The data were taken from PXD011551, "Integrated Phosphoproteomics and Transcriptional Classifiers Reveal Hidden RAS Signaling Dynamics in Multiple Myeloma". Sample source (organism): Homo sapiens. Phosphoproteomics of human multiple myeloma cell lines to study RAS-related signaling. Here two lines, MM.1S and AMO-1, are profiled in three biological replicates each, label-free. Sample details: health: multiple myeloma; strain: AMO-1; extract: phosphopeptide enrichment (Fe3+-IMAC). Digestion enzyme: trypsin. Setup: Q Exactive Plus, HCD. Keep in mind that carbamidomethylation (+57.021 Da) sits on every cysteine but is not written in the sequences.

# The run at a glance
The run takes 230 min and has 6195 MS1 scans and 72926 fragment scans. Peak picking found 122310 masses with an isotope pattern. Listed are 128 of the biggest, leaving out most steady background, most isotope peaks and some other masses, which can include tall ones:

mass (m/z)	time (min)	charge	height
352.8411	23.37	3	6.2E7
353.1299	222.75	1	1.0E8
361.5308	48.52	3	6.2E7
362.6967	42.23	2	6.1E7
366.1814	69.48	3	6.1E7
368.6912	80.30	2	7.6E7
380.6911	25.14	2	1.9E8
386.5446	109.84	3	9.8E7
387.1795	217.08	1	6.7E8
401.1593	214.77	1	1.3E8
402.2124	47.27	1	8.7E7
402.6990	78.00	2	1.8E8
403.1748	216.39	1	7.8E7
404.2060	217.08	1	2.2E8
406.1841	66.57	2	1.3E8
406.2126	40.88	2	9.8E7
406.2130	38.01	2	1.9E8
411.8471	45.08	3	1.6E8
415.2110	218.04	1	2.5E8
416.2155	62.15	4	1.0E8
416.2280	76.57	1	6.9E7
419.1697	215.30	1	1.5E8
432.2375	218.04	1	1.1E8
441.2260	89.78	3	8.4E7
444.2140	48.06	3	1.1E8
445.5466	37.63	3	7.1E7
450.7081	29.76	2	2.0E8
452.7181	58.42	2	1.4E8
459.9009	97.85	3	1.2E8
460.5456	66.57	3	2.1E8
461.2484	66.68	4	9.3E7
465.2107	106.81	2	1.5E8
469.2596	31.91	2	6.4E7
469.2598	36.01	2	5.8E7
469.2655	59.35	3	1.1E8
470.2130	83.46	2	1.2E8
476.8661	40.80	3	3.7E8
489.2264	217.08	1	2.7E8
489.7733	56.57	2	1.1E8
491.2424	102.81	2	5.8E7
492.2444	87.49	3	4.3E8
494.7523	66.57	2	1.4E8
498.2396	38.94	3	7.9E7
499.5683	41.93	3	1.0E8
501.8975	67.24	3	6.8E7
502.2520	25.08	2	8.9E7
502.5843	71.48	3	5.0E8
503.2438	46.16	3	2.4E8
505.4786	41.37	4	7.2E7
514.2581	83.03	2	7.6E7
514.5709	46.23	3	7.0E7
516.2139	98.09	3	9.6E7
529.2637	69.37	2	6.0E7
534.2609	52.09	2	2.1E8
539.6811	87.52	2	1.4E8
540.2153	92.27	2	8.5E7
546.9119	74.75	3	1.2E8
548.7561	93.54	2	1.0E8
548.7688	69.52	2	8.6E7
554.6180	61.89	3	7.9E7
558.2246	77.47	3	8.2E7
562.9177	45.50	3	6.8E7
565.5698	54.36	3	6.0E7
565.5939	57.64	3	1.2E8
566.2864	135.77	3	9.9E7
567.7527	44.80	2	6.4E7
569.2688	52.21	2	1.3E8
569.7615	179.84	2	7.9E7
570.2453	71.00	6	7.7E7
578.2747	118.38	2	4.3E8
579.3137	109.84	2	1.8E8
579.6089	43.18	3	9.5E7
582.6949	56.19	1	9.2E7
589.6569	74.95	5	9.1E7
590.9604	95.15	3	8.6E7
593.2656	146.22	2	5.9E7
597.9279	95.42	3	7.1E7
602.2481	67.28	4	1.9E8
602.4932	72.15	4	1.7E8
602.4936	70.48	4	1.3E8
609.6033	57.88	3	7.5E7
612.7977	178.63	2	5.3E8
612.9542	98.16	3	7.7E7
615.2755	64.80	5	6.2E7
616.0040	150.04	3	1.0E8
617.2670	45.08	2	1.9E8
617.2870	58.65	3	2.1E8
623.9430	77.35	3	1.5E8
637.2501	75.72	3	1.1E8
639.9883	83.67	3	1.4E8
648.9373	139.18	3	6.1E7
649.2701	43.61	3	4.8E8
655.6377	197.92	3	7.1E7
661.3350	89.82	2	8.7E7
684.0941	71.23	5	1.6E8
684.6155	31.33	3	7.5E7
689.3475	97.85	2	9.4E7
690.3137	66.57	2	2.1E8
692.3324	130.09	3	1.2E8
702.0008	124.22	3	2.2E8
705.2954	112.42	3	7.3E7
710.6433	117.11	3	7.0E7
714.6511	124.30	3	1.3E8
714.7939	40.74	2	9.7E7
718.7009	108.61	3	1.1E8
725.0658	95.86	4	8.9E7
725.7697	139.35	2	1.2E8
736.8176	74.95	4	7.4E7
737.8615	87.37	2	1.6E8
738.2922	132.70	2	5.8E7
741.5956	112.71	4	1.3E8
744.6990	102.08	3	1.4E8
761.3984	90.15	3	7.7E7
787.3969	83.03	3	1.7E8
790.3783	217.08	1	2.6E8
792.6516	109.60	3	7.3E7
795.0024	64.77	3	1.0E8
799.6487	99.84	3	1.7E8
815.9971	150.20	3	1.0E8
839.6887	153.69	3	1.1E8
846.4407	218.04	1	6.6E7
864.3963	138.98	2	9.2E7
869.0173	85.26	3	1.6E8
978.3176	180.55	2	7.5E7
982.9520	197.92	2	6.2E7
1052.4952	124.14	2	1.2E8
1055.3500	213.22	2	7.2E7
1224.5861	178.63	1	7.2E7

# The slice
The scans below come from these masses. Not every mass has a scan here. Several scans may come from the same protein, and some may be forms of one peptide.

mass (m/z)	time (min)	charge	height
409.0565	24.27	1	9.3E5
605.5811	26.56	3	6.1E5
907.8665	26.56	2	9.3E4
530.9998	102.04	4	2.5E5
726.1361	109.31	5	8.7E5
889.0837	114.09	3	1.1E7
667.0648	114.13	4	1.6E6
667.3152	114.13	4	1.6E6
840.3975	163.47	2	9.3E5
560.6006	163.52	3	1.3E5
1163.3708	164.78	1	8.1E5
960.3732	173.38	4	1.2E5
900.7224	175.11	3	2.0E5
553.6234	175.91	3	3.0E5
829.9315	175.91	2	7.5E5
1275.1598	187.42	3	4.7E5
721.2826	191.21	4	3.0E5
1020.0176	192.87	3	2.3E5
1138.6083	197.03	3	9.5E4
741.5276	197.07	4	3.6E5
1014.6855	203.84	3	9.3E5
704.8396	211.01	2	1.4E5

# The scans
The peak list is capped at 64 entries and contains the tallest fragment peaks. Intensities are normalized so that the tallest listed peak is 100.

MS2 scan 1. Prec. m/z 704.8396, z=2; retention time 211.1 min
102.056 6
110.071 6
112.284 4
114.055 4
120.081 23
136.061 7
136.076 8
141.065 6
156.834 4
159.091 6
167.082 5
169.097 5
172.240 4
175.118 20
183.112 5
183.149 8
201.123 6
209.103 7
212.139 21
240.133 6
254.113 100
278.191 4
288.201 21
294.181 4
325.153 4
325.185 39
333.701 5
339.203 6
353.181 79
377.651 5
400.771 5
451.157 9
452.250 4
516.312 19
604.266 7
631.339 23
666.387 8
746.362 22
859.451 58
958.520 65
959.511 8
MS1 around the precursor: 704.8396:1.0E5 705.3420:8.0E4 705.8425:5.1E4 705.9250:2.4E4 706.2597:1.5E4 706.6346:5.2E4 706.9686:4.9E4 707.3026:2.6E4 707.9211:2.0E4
First choice: (ac)-AGT(ph)VVLDDVELR [0.99]
Annotated peaks: 102.056 [immonium E]; 114.055 [b1]; 175.118 [y1]; 254.113 [b3-H3PO4]; 288.201 [y2]; 353.181 [b4-H3PO4]; 451.157 [b4]; 452.250 [b5-H3PO4]; 516.312 [y4]; 631.339 [y5]; 746.362 [y6]; 859.451 [y7]; 958.520 [y8]

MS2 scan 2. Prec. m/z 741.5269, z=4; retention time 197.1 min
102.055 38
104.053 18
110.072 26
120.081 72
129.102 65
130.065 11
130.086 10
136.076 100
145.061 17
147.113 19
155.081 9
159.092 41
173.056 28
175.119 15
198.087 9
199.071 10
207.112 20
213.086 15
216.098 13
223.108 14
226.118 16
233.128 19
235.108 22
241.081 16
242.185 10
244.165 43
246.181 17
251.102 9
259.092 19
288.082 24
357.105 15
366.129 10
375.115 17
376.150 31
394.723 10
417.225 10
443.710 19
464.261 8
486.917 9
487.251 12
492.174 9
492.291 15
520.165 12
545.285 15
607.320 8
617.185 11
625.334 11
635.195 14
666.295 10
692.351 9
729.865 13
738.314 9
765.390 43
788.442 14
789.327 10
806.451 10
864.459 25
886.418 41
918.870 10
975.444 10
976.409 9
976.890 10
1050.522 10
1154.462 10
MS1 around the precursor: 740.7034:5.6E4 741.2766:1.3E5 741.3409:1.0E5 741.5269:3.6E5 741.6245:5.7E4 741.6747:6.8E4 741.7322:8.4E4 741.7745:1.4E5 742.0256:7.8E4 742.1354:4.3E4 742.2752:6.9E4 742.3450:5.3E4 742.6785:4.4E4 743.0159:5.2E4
First choice: DGDSYDPYDFS(ph)DTEEEMPQVHT(ph)PK at M+1 [0.55]; alternatively DGDSYDPYDFSDT(ph)EEEMPQVHT(ph)PK at M+1 [0.25]; alternatively DGDSYDPY(ph)DFSDTEEEMPQVHT(ph)PK at M+1 [0.05]
The fragments leave the site open.
Annotated peaks under the best match: 102.055 [immonium E]; 104.053 [immonium M]; 110.072 [immonium H]; 120.081 [immonium F]; 129.102 [y1-H2O]; 130.086 [y1-NH3]; 136.076 [immonium Y]; 145.061 [a2]; 147.113 [y1]; 173.056 [b2]; 213.086 [internal-DP]; 223.108 [internal-SY-CO]; 226.118 [internal-PQ]; 241.081 [internal-EE-H2O]; 244.165 [y2]; 251.102 [internal-SY]; 259.092 [internal-EE]; 288.082 [b3]; 357.105 [b4-H2O]; 366.129 [internal-DSY]; 375.115 [b4]; 376.150 [internal-YDP]; 394.723 [y7-H3PO4(2+)]; 443.710 [y7(2+)]; 464.261 [y4-H3PO4]; 520.165 [b5-H2O]; 635.195 [b6-H2O]; 788.442 [y7-H3PO4]; 886.418 [y7]; 918.870 [y15-H3PO4(2+)]

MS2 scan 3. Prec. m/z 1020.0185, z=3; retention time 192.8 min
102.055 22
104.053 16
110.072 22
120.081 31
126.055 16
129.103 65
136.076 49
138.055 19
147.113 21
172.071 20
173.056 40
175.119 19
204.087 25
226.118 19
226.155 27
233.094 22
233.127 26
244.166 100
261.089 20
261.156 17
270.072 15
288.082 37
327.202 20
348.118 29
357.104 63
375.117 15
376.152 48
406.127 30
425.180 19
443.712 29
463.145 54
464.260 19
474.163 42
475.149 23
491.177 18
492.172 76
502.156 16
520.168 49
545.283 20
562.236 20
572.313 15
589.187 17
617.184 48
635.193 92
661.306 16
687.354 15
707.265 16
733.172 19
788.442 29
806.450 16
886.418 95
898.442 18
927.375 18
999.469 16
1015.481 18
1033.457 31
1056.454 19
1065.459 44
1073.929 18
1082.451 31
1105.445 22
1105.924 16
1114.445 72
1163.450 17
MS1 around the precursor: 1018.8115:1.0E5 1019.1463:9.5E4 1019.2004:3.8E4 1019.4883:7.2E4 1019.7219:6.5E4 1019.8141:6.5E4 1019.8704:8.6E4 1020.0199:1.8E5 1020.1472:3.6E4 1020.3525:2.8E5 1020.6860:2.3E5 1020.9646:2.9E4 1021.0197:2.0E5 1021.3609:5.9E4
First choice: DGDS(ph)YDPYDFS(ph)DTEEEM(ox)PQVHT(ph)PK [0.45]; alternatively DGDS(ph)YDPYDFSDT(ph)EEEM(ox)PQVHT(ph)PK [0.25]; alternatively DGDS(ph)YDPY(ph)DFSDTEEEM(ox)PQVHT(ph)PK [0.25]
The fragments leave the site open.
Annotated peaks under the best match: 102.055 [immonium E]; 104.053 [immonium M]; 110.072 [immonium H]; 120.081 [immonium F]; 129.103 [y1-H2O]; 136.076 [immonium Y]; 147.113 [y1]; 173.056 [b2]; 204.087 [y3-H2O(2+)]; 226.118 [internal-PQ]; 226.155 [y2-H2O]; 244.166 [y2]; 270.072 [b3-H2O]; 288.082 [b3]; 327.202 [y3-H3PO4]; 357.104 [b4-H3PO4]; 376.152 [internal-YDP]; 406.127 [internal-EEM(ox)]; 425.180 [y3]; 443.712 [y7(2+)]; 464.260 [y4-H3PO4]; 491.177 [internal-DPYD]; 520.168 [b5-H3PO4]; 562.236 [y4]; 635.193 [b6-H3PO4]; 661.306 [y5]; 733.172 [b6]; 788.442 [y7-H3PO4]; 886.418 [y7]; 1033.457 [y8]; 1114.445 [y18-H3PO4(2+)]

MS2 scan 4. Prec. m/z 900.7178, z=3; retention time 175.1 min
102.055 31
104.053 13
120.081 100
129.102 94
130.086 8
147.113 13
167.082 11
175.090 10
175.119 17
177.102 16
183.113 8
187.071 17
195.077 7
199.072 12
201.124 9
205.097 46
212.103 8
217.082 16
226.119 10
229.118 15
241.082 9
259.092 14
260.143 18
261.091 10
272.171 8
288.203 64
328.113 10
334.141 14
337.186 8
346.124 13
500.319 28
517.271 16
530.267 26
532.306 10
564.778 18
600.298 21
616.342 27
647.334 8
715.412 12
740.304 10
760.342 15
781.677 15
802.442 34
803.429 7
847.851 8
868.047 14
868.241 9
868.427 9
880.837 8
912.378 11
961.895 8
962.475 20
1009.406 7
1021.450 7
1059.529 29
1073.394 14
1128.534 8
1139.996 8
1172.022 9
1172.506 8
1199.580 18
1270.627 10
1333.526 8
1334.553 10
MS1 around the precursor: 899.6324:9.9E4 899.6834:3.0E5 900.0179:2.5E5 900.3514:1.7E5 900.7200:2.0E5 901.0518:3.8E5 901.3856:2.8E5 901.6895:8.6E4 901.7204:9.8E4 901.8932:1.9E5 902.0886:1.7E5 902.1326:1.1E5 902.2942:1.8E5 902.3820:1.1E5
First choice: MKPPAACAGDM(ox)ADAAS(ph)PCSVVNDLR [0.95]
Annotated peaks: 104.053 [immonium M]; 175.119 [y1]; 260.143 [b2]; 288.203 [y2]; 337.186 [internal-PPAA]; 517.271 [y4]; 530.267 [y9(2+)]; 564.778 [y10-H3PO4(2+)]; 600.298 [y11-H3PO4(2+)]; 616.342 [y5]; 715.412 [y6]; 802.442 [y7]; 962.475 [y8]; 1059.529 [y9]; 1172.022 [y23-H3PO4(2+)]; 1199.580 [y11-H3PO4]; 1270.627 [y12-H3PO4]

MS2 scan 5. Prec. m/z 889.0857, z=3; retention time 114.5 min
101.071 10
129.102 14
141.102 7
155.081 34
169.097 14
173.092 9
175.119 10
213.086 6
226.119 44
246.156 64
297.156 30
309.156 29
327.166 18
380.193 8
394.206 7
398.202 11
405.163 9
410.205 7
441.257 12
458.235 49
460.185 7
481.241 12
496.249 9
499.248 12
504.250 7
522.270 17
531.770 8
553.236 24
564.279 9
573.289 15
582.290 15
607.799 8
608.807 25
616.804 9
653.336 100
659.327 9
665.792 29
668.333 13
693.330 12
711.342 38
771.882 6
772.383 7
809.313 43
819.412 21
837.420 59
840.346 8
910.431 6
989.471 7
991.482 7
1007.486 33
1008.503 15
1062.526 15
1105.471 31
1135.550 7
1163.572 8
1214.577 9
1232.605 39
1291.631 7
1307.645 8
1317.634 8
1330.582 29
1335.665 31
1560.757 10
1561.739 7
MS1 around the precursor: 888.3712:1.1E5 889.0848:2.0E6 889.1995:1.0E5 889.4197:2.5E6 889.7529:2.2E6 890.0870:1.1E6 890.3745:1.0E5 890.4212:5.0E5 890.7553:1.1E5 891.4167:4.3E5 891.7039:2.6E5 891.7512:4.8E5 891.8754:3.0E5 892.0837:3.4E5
First choice: VRGGAPDPSPGATATPGAPAQPSS(ph)PDAR [0.90]; alternatively VRGGAPDPSPGATATPGAPAQPS(ph)SPDAR [0.10]
The fragments leave the site open.
Annotated peaks under the best match: 101.071 [immonium Q]; 141.102 [internal-AP-CO]; 155.081 [internal-PG]; 169.097 [internal-AP]; 173.092 [internal-AT]; 175.119 [y1]; 213.086 [internal-PD]; 226.119 [internal-QP]; 246.156 [y2]; 297.156 [internal-PAQ]; 327.166 [b7(2+)]; 394.206 [internal-PAQP]; 398.202 [internal-PGATA]; 405.163 [y7(2+)]; 410.205 [b9-H2O(2+)]; 441.257 [b5]; 458.235 [y4]; 460.185 [y8-H2O(2+)]; 481.241 [internal-PAQPS]; 496.249 [b11(2+)]; 499.248 [internal-PGATAT]; 504.250 [y10-H3PO4(2+)]; 522.270 [internal-PGAPAQ]; 531.770 [b12(2+)]; 553.236 [y10(2+)]; 573.289 [b13-H2O(2+)]; 582.290 [b13(2+)]; 608.807 [b14-H2O(2+)]; 616.804 [y13-H3PO4(2+)]; 653.336 [b7]; 659.327 [b15-H2O(2+)]; 665.792 [y13(2+)]; 668.333 [b15(2+)]; 711.342 [y7-H3PO4]; 771.882 [b18-H2O(2+)]; 772.383 [b18-NH3(2+)]; 809.313 [y7]; 819.412 [b9-H2O]; 837.420 [b9]; 910.431 [y9-H3PO4]; 991.482 [b11]; 1007.486 [y10-H3PO4]; 1062.526 [b12]; 1105.471 [y10]; 1135.550 [y12-H3PO4]; 1163.572 [b13]; 1232.605 [y13-H3PO4]; 1317.634 [b15-H2O]; 1330.582 [y13]; 1335.665 [b15]; 1560.757 [b18]

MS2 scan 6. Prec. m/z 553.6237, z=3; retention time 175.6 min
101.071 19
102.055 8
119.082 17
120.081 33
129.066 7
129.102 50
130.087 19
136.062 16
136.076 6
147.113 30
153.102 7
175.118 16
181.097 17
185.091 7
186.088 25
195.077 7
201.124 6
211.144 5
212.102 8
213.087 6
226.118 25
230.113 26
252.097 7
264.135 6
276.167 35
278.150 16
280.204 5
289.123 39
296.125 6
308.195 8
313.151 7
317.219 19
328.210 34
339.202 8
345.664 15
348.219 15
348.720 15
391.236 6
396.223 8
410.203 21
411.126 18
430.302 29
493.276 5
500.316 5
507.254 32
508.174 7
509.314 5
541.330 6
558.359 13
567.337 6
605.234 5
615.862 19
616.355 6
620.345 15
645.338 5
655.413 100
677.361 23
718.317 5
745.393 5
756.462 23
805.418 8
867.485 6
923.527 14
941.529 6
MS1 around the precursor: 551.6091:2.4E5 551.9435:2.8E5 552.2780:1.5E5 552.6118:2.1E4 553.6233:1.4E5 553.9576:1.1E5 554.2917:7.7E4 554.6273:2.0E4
First choice: TQT(ph)PPLGQTPQLGLK [0.99]
Annotated peaks: 101.071 [immonium Q]; 129.102 [y1-H2O]; 130.087 [y1-NH3]; 147.113 [y1]; 186.088 [internal-GQ]; 211.144 [internal-PL]; 212.102 [b2-H2O]; 213.087 [b2-NH3]; 226.118 [internal-PQ]; 230.113 [b2]; 308.195 [internal-PPL]; 313.151 [b3-H3PO4]; 317.219 [y3]; 328.210 [y6(2+)]; 339.202 [internal-PQL]; 396.223 [internal-PLGQ]; 410.203 [b4-H3PO4]; 411.126 [b3]; 430.302 [y4]; 493.276 [internal-PPLGQ]; 507.254 [b5-H3PO4]; 541.330 [y5-NH3]; 558.359 [y5]; 567.337 [y11-H2O(2+)]; 605.234 [b5]; 615.862 [y12-H2O(2+)]; 616.355 [y12-NH3(2+)]; 620.345 [b6-H3PO4]; 655.413 [y6]; 677.361 [b7-H3PO4]; 718.317 [b6]; 756.462 [y7]; 805.418 [b8-H3PO4]; 867.485 [y8-NH3]; 923.527 [y9-H2O]

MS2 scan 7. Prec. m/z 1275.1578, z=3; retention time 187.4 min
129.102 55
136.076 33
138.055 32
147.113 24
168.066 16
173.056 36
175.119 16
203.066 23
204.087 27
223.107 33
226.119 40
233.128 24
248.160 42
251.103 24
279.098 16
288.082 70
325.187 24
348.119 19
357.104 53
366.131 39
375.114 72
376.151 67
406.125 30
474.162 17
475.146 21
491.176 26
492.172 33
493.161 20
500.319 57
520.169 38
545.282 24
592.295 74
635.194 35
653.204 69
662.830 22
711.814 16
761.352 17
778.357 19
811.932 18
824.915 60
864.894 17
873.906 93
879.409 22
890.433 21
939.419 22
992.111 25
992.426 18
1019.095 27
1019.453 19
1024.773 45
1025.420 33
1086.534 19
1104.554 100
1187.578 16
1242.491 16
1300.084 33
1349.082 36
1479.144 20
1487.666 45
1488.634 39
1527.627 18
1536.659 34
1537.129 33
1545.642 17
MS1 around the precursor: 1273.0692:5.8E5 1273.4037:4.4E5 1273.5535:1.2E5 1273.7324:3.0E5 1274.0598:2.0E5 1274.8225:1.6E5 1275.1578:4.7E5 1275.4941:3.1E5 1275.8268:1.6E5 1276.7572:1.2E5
First choice: DGDSYDPYDFS(ph)DTEEEMPQVHT(ph)PKTADSQETK at M+1 [0.70]; alternatively DGDSYDPYDFSDT(ph)EEEMPQVHT(ph)PKTADSQETK at M+1 [0.25]
The fragments leave the site open.
Annotated peaks under the best match: 129.102 [y1-H2O]; 136.076 [immonium Y]; 147.113 [y1]; 173.056 [b2]; 203.066 [internal-DS]; 223.107 [internal-SY-CO]; 226.119 [internal-PQ]; 248.160 [y2]; 251.103 [internal-SY]; 279.098 [internal-YD]; 288.082 [b3]; 325.187 [internal-PQV]; 348.119 [internal-DSY-H2O]; 357.104 [b4-H2O]; 366.131 [internal-DSY]; 375.114 [b4]; 376.151 [internal-YDP]; 491.176 [internal-DPYD]; 520.169 [b5-H2O]; 592.295 [y5]; 635.194 [b6-H2O]; 653.204 [b6]; 662.830 [y12-H3PO4(2+)]; 711.814 [y12(2+)]; 761.352 [y13(2+)]; 778.357 [y7]; 824.915 [y15-H3PO4(2+)]; 864.894 [y15-H2O(2+)]; 873.906 [y15(2+)]; 879.409 [y8]; 890.433 [y16-H3PO4(2+)]; 939.419 [y16(2+)]; 1086.534 [y10-H2O]; 1104.554 [y10]; 1349.082 [y23-H3PO4(2+)]

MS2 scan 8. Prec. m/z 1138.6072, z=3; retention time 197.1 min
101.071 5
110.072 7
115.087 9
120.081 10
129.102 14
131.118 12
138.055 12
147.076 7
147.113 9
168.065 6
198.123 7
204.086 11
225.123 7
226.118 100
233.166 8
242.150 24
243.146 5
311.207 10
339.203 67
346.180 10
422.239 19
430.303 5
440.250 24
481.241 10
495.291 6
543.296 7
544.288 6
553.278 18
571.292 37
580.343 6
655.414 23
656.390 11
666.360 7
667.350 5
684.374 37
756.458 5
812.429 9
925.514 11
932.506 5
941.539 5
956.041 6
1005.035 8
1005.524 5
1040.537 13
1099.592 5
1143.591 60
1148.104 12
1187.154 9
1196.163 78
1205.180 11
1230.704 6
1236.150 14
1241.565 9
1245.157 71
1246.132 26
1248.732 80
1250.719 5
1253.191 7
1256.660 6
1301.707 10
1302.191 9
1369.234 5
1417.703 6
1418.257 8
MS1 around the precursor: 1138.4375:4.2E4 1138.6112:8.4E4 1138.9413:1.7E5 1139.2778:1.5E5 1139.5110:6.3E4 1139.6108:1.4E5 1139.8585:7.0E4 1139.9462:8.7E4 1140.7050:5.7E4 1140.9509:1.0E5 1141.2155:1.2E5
Relative to scan 6, the neutral mass is about 1754.95 Da heavier. Recurring here: that scan's y1, y4, y6 and y7.
First choice: LQPQITMIPPSAQPPRTQT(ph)PPLGQTPQLGLK [0.75]; alternatively LQPQITMIPPSAQPPRT(ph)QTPPLGQTPQLGLK [0.10]
The fragments leave the site open.
Annotated peaks under the best match: 101.071 [immonium Q]; 129.102 [y1-H2O]; 147.113 [y1]; 198.123 [internal-QP-CO]; 225.123 [b2-NH3]; 226.118 [internal-QP]; 242.150 [b2]; 311.207 [a3]; 339.203 [b3]; 346.180 [internal-ITM]; 430.303 [y4]; 440.250 [internal-PQIT]; 481.241 [internal-PPSAQ]; 571.292 [internal-PQITM]; 580.343 [b5]; 655.414 [y6]; 684.374 [internal-PQITMI]; 756.458 [y7]; 812.429 [b7]; 925.514 [b8]; 941.539 [y9]; 956.041 [y18-H3PO4(2+)]; 1005.035 [y18(2+)]; 1148.104 [y21(2+)]; 1196.163 [y23-H3PO4(2+)]; 1230.704 [y12-H2O]; 1236.150 [y23-H2O(2+)]; 1245.157 [y23(2+)]; 1248.732 [y12]; 1256.660 [b23-H2O(2+)]; 1301.707 [y24(2+)]

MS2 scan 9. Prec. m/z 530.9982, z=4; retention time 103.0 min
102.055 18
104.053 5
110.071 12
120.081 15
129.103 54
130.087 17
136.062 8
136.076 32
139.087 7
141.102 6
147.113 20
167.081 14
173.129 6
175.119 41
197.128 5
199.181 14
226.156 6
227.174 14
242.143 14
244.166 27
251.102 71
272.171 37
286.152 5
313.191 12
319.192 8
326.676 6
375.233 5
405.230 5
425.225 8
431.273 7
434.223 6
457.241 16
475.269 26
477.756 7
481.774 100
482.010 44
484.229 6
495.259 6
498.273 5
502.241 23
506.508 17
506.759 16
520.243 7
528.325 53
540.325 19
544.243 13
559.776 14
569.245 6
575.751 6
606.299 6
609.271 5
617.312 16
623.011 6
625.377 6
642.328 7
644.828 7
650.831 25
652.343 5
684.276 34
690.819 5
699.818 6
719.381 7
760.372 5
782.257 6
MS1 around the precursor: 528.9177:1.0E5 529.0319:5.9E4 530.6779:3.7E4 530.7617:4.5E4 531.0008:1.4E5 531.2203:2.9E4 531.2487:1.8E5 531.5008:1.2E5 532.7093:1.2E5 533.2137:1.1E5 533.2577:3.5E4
First choice: unknown

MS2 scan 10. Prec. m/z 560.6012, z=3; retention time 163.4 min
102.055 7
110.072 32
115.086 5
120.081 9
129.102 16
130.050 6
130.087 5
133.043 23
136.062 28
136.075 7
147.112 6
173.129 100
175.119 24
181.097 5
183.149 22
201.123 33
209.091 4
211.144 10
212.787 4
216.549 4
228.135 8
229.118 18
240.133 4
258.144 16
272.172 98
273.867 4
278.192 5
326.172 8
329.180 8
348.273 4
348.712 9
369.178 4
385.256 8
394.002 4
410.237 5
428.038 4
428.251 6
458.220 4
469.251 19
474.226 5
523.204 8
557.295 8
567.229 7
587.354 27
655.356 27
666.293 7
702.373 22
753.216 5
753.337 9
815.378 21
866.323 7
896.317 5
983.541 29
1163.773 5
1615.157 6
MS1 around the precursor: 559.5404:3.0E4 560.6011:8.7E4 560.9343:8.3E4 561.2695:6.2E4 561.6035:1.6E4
First choice: SLGAVEPICSVNT(ph)PR [0.99]
Annotated peaks: 102.055 [immonium E]; 133.043 [immonium C(cam)]; 173.129 [a2]; 175.119 [y1]; 183.149 [internal-PI-CO]; 201.123 [b2]; 211.144 [internal-PI]; 228.135 [internal-GAV]; 229.118 [internal-VE]; 240.133 [b3-H2O]; 258.144 [b3]; 272.172 [y2]; 326.172 [internal-VEP]; 329.180 [b4]; 410.237 [b5-H2O]; 428.251 [b5]; 469.251 [y4-H3PO4]; 557.295 [b6]; 567.229 [y4]; 655.356 [y6-H3PO4]; 666.293 [y5]; 753.337 [y6]; 815.378 [y7-H3PO4]

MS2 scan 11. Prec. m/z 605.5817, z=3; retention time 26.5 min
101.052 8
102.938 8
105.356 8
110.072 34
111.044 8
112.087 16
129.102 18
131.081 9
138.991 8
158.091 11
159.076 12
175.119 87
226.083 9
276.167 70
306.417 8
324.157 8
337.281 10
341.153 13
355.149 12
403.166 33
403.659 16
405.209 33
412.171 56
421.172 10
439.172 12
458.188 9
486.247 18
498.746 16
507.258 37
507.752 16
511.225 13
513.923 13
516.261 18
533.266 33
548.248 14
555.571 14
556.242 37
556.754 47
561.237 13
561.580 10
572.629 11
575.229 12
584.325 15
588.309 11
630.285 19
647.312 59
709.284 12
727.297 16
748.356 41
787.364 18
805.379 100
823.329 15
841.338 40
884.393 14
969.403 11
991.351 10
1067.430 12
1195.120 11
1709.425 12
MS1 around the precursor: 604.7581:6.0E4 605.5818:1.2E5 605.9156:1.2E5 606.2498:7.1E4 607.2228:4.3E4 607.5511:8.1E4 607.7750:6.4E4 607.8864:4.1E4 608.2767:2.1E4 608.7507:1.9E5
First choice: EGRGES(ph)ENAGTNQETR [0.99]
Annotated peaks: 112.087 [immonium R-NH3]; 158.091 [y1-NH3]; 159.076 [a2]; 175.119 [y1]; 276.167 [y2]; 324.157 [y5(2+)]; 405.209 [y3]; 421.172 [b8-H3PO4(2+)]; 511.225 [b5-H2O]; 533.266 [y4]; 630.285 [y5-NH3]; 647.312 [y5]; 727.297 [b7-H3PO4]; 748.356 [y6]; 787.364 [y7-H2O]; 805.379 [y7]; 841.338 [b8-H3PO4]; 969.403 [b10-H3PO4]

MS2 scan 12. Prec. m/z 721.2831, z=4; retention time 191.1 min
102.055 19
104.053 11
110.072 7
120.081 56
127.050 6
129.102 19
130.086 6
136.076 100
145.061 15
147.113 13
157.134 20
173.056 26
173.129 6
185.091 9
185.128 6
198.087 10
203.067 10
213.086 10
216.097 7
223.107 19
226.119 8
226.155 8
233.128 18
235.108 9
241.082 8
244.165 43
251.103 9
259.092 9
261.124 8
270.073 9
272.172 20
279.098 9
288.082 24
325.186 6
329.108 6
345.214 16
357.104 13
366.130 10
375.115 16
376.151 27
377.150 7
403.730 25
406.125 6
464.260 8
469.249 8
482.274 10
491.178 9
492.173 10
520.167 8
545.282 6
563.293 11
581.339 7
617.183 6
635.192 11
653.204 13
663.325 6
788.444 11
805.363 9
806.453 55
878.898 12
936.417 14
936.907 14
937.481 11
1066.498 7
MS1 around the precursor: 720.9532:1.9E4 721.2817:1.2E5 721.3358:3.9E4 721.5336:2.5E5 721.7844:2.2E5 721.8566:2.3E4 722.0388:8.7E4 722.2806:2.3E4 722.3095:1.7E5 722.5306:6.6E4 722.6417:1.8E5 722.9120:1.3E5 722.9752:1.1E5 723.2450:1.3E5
First choice: DGDSYDPYDFS(ph)DTEEEMPQVHTPK [0.70]; alternatively DGDSYDPYDFSDT(ph)EEEMPQVHTPK [0.30]
The fragments leave the site open.
Annotated peaks under the best match: 102.055 [immonium E]; 104.053 [immonium M]; 110.072 [immonium H]; 120.081 [immonium F]; 129.102 [y1-H2O]; 130.086 [y1-NH3]; 136.076 [immonium Y]; 145.061 [a2]; 147.113 [y1]; 173.056 [b2]; 185.091 [internal-DP-CO]; 203.067 [internal-DS]; 213.086 [internal-DP]; 223.107 [internal-SY-CO]; 226.119 [internal-PQ]; 226.155 [y2-H2O]; 233.128 [y4-NH3(2+)]; 241.082 [internal-EE-H2O]; 244.165 [y2]; 251.103 [internal-SY]; 259.092 [internal-EE]; 261.124 [internal-PY]; 270.073 [b3-H2O]; 279.098 [internal-YD]; 288.082 [b3]; 325.186 [internal-PQV]; 345.214 [y3]; 357.104 [b4-H2O]; 366.130 [internal-DSY]; 375.115 [b4]; 376.151 [internal-YDP]; 403.730 [y7(2+)]; 464.260 [y4-H2O]; 469.249 [y8(2+)]; 482.274 [y4]; 491.178 [internal-DPYD]; 520.167 [b5-H2O]; 563.293 [internal-PQVHT]; 581.339 [y5]; 635.192 [b6-H2O]; 653.204 [b6]; 788.444 [y7-H2O]; 805.363 [y14-H3PO4(2+)]; 806.453 [y7]; 878.898 [y15-H3PO4(2+)]; 936.417 [y16-H3PO4(2+)]

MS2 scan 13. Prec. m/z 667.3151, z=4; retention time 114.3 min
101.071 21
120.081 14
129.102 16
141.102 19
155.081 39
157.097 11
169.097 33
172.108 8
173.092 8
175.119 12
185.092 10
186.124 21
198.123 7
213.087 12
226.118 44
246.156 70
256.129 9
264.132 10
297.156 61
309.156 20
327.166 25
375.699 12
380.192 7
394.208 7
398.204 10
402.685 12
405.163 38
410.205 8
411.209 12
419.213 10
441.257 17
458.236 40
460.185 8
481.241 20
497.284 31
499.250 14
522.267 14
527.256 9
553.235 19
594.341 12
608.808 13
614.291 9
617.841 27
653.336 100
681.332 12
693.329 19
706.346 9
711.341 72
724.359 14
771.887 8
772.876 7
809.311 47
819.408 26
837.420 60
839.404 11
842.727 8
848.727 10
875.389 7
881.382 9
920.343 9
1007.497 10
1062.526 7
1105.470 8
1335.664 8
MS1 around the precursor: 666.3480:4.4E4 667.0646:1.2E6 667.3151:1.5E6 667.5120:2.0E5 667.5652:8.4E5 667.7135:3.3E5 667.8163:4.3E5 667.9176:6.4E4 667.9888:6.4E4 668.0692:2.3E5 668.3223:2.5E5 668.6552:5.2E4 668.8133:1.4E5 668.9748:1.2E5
First choice: VRGGAPDPSPGATATPGAPAQPSS(ph)PDAR at M+1 [0.98]
Annotated peaks: 101.071 [immonium Q]; 120.081 [b2-NH3(2+)]; 141.102 [internal-AP-CO]; 155.081 [internal-PG]; 157.097 [internal-PS-CO]; 169.097 [internal-AP]; 173.092 [internal-AT]; 175.119 [y1]; 185.092 [internal-PS]; 198.123 [internal-QP-CO]; 213.087 [internal-PD]; 226.118 [internal-QP]; 246.156 [y2]; 256.129 [internal-TPG]; 264.132 [y5-H3PO4(2+)]; 297.156 [internal-PAQ]; 327.166 [b7(2+)]; 375.699 [b8(2+)]; 394.208 [internal-PAQP]; 398.204 [internal-PGATA]; 405.163 [y7(2+)]; 410.205 [b9-H2O(2+)]; 419.213 [b9(2+)]; 441.257 [b5]; 458.236 [y4]; 460.185 [y8-H2O(2+)]; 481.241 [internal-PAQPS]; 499.250 [internal-PGATAT]; 522.267 [internal-PGAPAQ]; 527.256 [y5-H3PO4]; 553.235 [y10(2+)]; 608.808 [b14-H2O(2+)]; 614.291 [y6-H3PO4]; 653.336 [b7]; 711.341 [y7-H3PO4]; 771.887 [b18-H2O(2+)]; 809.311 [y7]; 819.408 [b9-H2O]; 837.420 [b9]; 839.404 [y8-H3PO4]; 920.343 [y8-NH3]; 1007.497 [y10-H3PO4]; 1062.526 [b12]; 1105.470 [y10]; 1335.664 [b15]

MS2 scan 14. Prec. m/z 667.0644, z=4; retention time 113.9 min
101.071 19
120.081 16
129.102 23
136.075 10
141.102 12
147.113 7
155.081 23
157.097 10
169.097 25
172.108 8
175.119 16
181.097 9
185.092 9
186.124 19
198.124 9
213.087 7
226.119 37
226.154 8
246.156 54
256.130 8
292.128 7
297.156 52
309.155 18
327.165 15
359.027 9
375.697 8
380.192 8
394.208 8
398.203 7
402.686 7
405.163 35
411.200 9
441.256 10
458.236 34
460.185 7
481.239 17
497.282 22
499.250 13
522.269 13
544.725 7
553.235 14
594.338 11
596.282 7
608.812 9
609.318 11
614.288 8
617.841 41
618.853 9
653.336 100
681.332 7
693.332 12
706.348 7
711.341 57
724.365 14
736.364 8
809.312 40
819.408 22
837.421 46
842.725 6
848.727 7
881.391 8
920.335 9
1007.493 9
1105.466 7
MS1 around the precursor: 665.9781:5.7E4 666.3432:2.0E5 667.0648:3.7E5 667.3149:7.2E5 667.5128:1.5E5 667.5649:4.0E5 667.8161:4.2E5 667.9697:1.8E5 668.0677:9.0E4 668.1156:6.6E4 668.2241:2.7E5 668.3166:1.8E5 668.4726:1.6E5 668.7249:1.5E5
The same neutral mass as scan 5, at another charge. The peaks in common include that scan's b9, y1, y2, y4, y7, y7(2+), y10 and y10(2+).
First choice: VRGGAPDPSPGATATPGAPAQPSS(ph)PDAR [0.75]; alternatively VRGGAPDPSPGATATPGAPAQPS(ph)SPDAR [0.15]
The fragments leave the site open.
Annotated peaks under the best match: 101.071 [immonium Q]; 120.081 [b2-NH3(2+)]; 141.102 [internal-AP-CO]; 155.081 [internal-PG]; 157.097 [internal-PS-CO]; 169.097 [internal-AP]; 175.119 [y1]; 181.097 [y3(2+)]; 185.092 [internal-PS]; 198.124 [internal-QP-CO]; 213.087 [internal-PD]; 226.119 [internal-QP]; 246.156 [y2]; 256.130 [internal-TPG]; 297.156 [internal-PAQ]; 327.165 [internal-PGAT]; 375.697 [b8(2+)]; 394.208 [internal-PAQP]; 398.203 [internal-PGATA]; 405.163 [y7(2+)]; 441.256 [b5]; 458.236 [y4]; 460.185 [y8-H2O(2+)]; 481.239 [internal-PAQPS]; 499.250 [internal-PGATAT]; 522.269 [internal-PGAPAQ]; 544.725 [y10-NH3(2+)]; 553.235 [y10(2+)]; 608.812 [b14-H2O(2+)]; 609.318 [b14-H2O(2+) isotope]; 614.288 [y6-H3PO4]; 653.336 [b7]; 711.341 [y7-H3PO4]; 736.364 [b17-H2O(2+)]; 809.312 [y7]; 819.408 [b9-H2O]; 837.421 [b9]; 1007.493 [y10-H3PO4]; 1105.466 [y10]

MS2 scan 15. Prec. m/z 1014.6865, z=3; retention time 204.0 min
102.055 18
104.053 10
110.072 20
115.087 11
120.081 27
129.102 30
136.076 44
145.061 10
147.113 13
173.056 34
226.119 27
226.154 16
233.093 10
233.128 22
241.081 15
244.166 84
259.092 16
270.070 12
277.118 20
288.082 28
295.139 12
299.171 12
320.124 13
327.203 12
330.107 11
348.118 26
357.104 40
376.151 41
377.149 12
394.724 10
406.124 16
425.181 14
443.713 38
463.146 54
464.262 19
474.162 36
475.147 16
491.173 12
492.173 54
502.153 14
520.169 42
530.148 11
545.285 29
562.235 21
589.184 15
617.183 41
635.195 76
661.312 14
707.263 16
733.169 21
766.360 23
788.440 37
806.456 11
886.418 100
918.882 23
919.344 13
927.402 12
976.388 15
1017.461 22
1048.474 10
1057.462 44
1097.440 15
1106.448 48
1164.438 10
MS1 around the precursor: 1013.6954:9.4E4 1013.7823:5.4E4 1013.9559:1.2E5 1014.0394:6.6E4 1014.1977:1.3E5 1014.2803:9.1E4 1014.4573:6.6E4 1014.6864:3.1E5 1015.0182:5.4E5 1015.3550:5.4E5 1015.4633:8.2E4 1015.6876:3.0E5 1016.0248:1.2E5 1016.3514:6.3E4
First choice: DGDS(ph)YDPYDFS(ph)DTEEEMPQVHT(ph)PK [0.65]; alternatively DGDS(ph)YDPYDFSDT(ph)EEEMPQVHT(ph)PK [0.30]
The fragments leave the site open.
Annotated peaks under the best match: 102.055 [immonium E]; 104.053 [immonium M]; 110.072 [immonium H]; 120.081 [immonium F]; 129.102 [y1-H2O]; 136.076 [immonium Y]; 145.061 [a2]; 147.113 [y1]; 173.056 [b2]; 226.119 [internal-PQ]; 226.154 [y2-H2O]; 241.081 [internal-EE-H2O]; 244.166 [y2]; 259.092 [internal-EE]; 270.070 [b3-H2O]; 288.082 [b3]; 327.203 [y3-H3PO4]; 357.104 [b4-H3PO4]; 376.151 [internal-YDP]; 394.724 [y7-H3PO4(2+)]; 425.181 [y3]; 443.713 [y7(2+)]; 464.262 [y4-H3PO4]; 520.169 [b5-H3PO4]; 562.235 [y4]; 635.195 [b6-H3PO4]; 661.312 [y5]; 733.169 [b6]; 788.440 [y7-H3PO4]; 886.418 [y7]; 918.882 [y15-H3PO4(2+)]; 976.388 [y16-H3PO4(2+)]; 1017.461 [y8]; 1106.448 [y18-H3PO4(2+)]

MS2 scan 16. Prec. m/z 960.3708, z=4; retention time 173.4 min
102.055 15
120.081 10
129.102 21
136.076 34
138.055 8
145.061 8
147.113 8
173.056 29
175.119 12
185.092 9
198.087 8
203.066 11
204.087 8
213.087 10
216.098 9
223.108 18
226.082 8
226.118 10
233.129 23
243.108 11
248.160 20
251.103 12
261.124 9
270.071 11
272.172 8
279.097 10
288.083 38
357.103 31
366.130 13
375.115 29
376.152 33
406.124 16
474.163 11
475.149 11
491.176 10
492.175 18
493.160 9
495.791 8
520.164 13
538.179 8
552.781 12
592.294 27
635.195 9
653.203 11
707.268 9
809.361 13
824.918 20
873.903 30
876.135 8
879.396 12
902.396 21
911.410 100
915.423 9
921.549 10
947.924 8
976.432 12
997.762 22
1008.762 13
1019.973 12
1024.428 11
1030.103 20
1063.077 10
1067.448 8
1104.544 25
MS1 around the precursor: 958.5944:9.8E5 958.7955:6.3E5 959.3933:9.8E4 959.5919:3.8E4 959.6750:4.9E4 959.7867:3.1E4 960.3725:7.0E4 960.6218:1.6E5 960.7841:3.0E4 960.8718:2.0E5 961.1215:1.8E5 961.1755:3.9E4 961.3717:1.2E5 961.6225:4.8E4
First choice: DGDSYDPYDFS(ph)DTEEEM(ox)PQVHT(ph)PKTADSQETK [0.40]; alternatively DGDSYDPY(ph)DFSDTEEEM(ox)PQVHT(ph)PKTADSQETK [0.30]; alternatively DGDSYDPYDFSDT(ph)EEEM(ox)PQVHT(ph)PKTADSQETK [0.20]
The fragments leave the site open.
Annotated peaks under the best match: 102.055 [immonium E]; 120.081 [immonium F]; 129.102 [y1-H2O]; 136.076 [immonium Y]; 145.061 [a2]; 147.113 [y1]; 173.056 [b2]; 248.160 [y2]; 270.071 [b3-H2O]; 288.083 [b3]; 357.103 [b4-H2O]; 366.130 [internal-DSY]; 375.115 [b4]; 376.152 [internal-YDP]; 491.176 [internal-DPYD]; 520.164 [b5-H2O]; 538.179 [b5]; 552.781 [y10(2+)]; 592.294 [y5]; 635.195 [b6-H2O]; 653.203 [b6]; 824.918 [y15-H3PO4(2+)]; 873.903 [y15(2+)]; 879.396 [y8]; 1104.544 [y10]

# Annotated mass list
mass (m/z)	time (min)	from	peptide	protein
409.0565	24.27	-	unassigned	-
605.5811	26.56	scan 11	EGRGES(ph)ENAGTNQETR	SRSF4
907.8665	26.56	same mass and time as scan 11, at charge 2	EGRGES(ph)ENAGTNQETR	SRSF4
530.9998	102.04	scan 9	unassigned	-
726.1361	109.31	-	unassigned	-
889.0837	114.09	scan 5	VRGGAPDPSPGATATPGAPAQPSS(ph)PDAR (site uncertain)	ZBTB7A
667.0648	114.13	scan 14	VRGGAPDPSPGATATPGAPAQPSS(ph)PDAR (site uncertain)	ZBTB7A
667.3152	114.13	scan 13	VRGGAPDPSPGATATPGAPAQPSS(ph)PDAR at M+1	ZBTB7A
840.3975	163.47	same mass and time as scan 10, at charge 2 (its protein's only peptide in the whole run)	SLGAVEPICSVNT(ph)PR	PTPN7 (rests on one peptide)
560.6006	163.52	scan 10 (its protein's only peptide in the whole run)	SLGAVEPICSVNT(ph)PR	PTPN7 (rests on one peptide)
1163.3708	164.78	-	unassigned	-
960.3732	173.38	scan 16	DGDSYDPYDFS(ph)DTEEEM(ox)PQVHT(ph)PKTADSQETK (site uncertain)	MCM3
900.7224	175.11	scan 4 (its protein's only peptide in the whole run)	MKPPAACAGDM(ox)ADAAS(ph)PCSVVNDLR	THOP1 (rests on one peptide)
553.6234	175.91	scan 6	TQT(ph)PPLGQTPQLGLK	EIF4G2
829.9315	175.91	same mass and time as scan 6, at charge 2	TQT(ph)PPLGQTPQLGLK	EIF4G2
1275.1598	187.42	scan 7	DGDSYDPYDFS(ph)DTEEEMPQVHT(ph)PKTADSQETK at M+1 (site uncertain)	MCM3
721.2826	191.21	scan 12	DGDSYDPYDFS(ph)DTEEEMPQVHTPK (site uncertain)	MCM3
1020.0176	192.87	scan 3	DGDS(ph)YDPYDFS(ph)DTEEEM(ox)PQVHT(ph)PK (site uncertain)	MCM3
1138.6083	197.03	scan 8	LQPQITMIPPSAQPPRTQT(ph)PPLGQTPQLGLK (site uncertain)	EIF4G2
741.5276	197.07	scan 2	DGDSYDPYDFS(ph)DTEEEMPQVHT(ph)PK at M+1 (site uncertain)	MCM3
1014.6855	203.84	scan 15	DGDS(ph)YDPYDFS(ph)DTEEEMPQVHT(ph)PK (site uncertain)	MCM3
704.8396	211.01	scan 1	(ac)-AGT(ph)VVLDDVELR	MCM3

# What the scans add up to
- Scans 1, 2, 3, 7, 12, 15 and 16: 3 peptides of DNA replication licensing factor MCM3 (MCM3, P25205). These scans cover residues 2-13 and 701-732 of its 808 residues.
- Scans 6 and 8: 2 peptides of Eukaryotic translation initiation factor 4 gamma 2 (EIF4G2, P78344). These scans cover residues 490-520 of its 907 residues.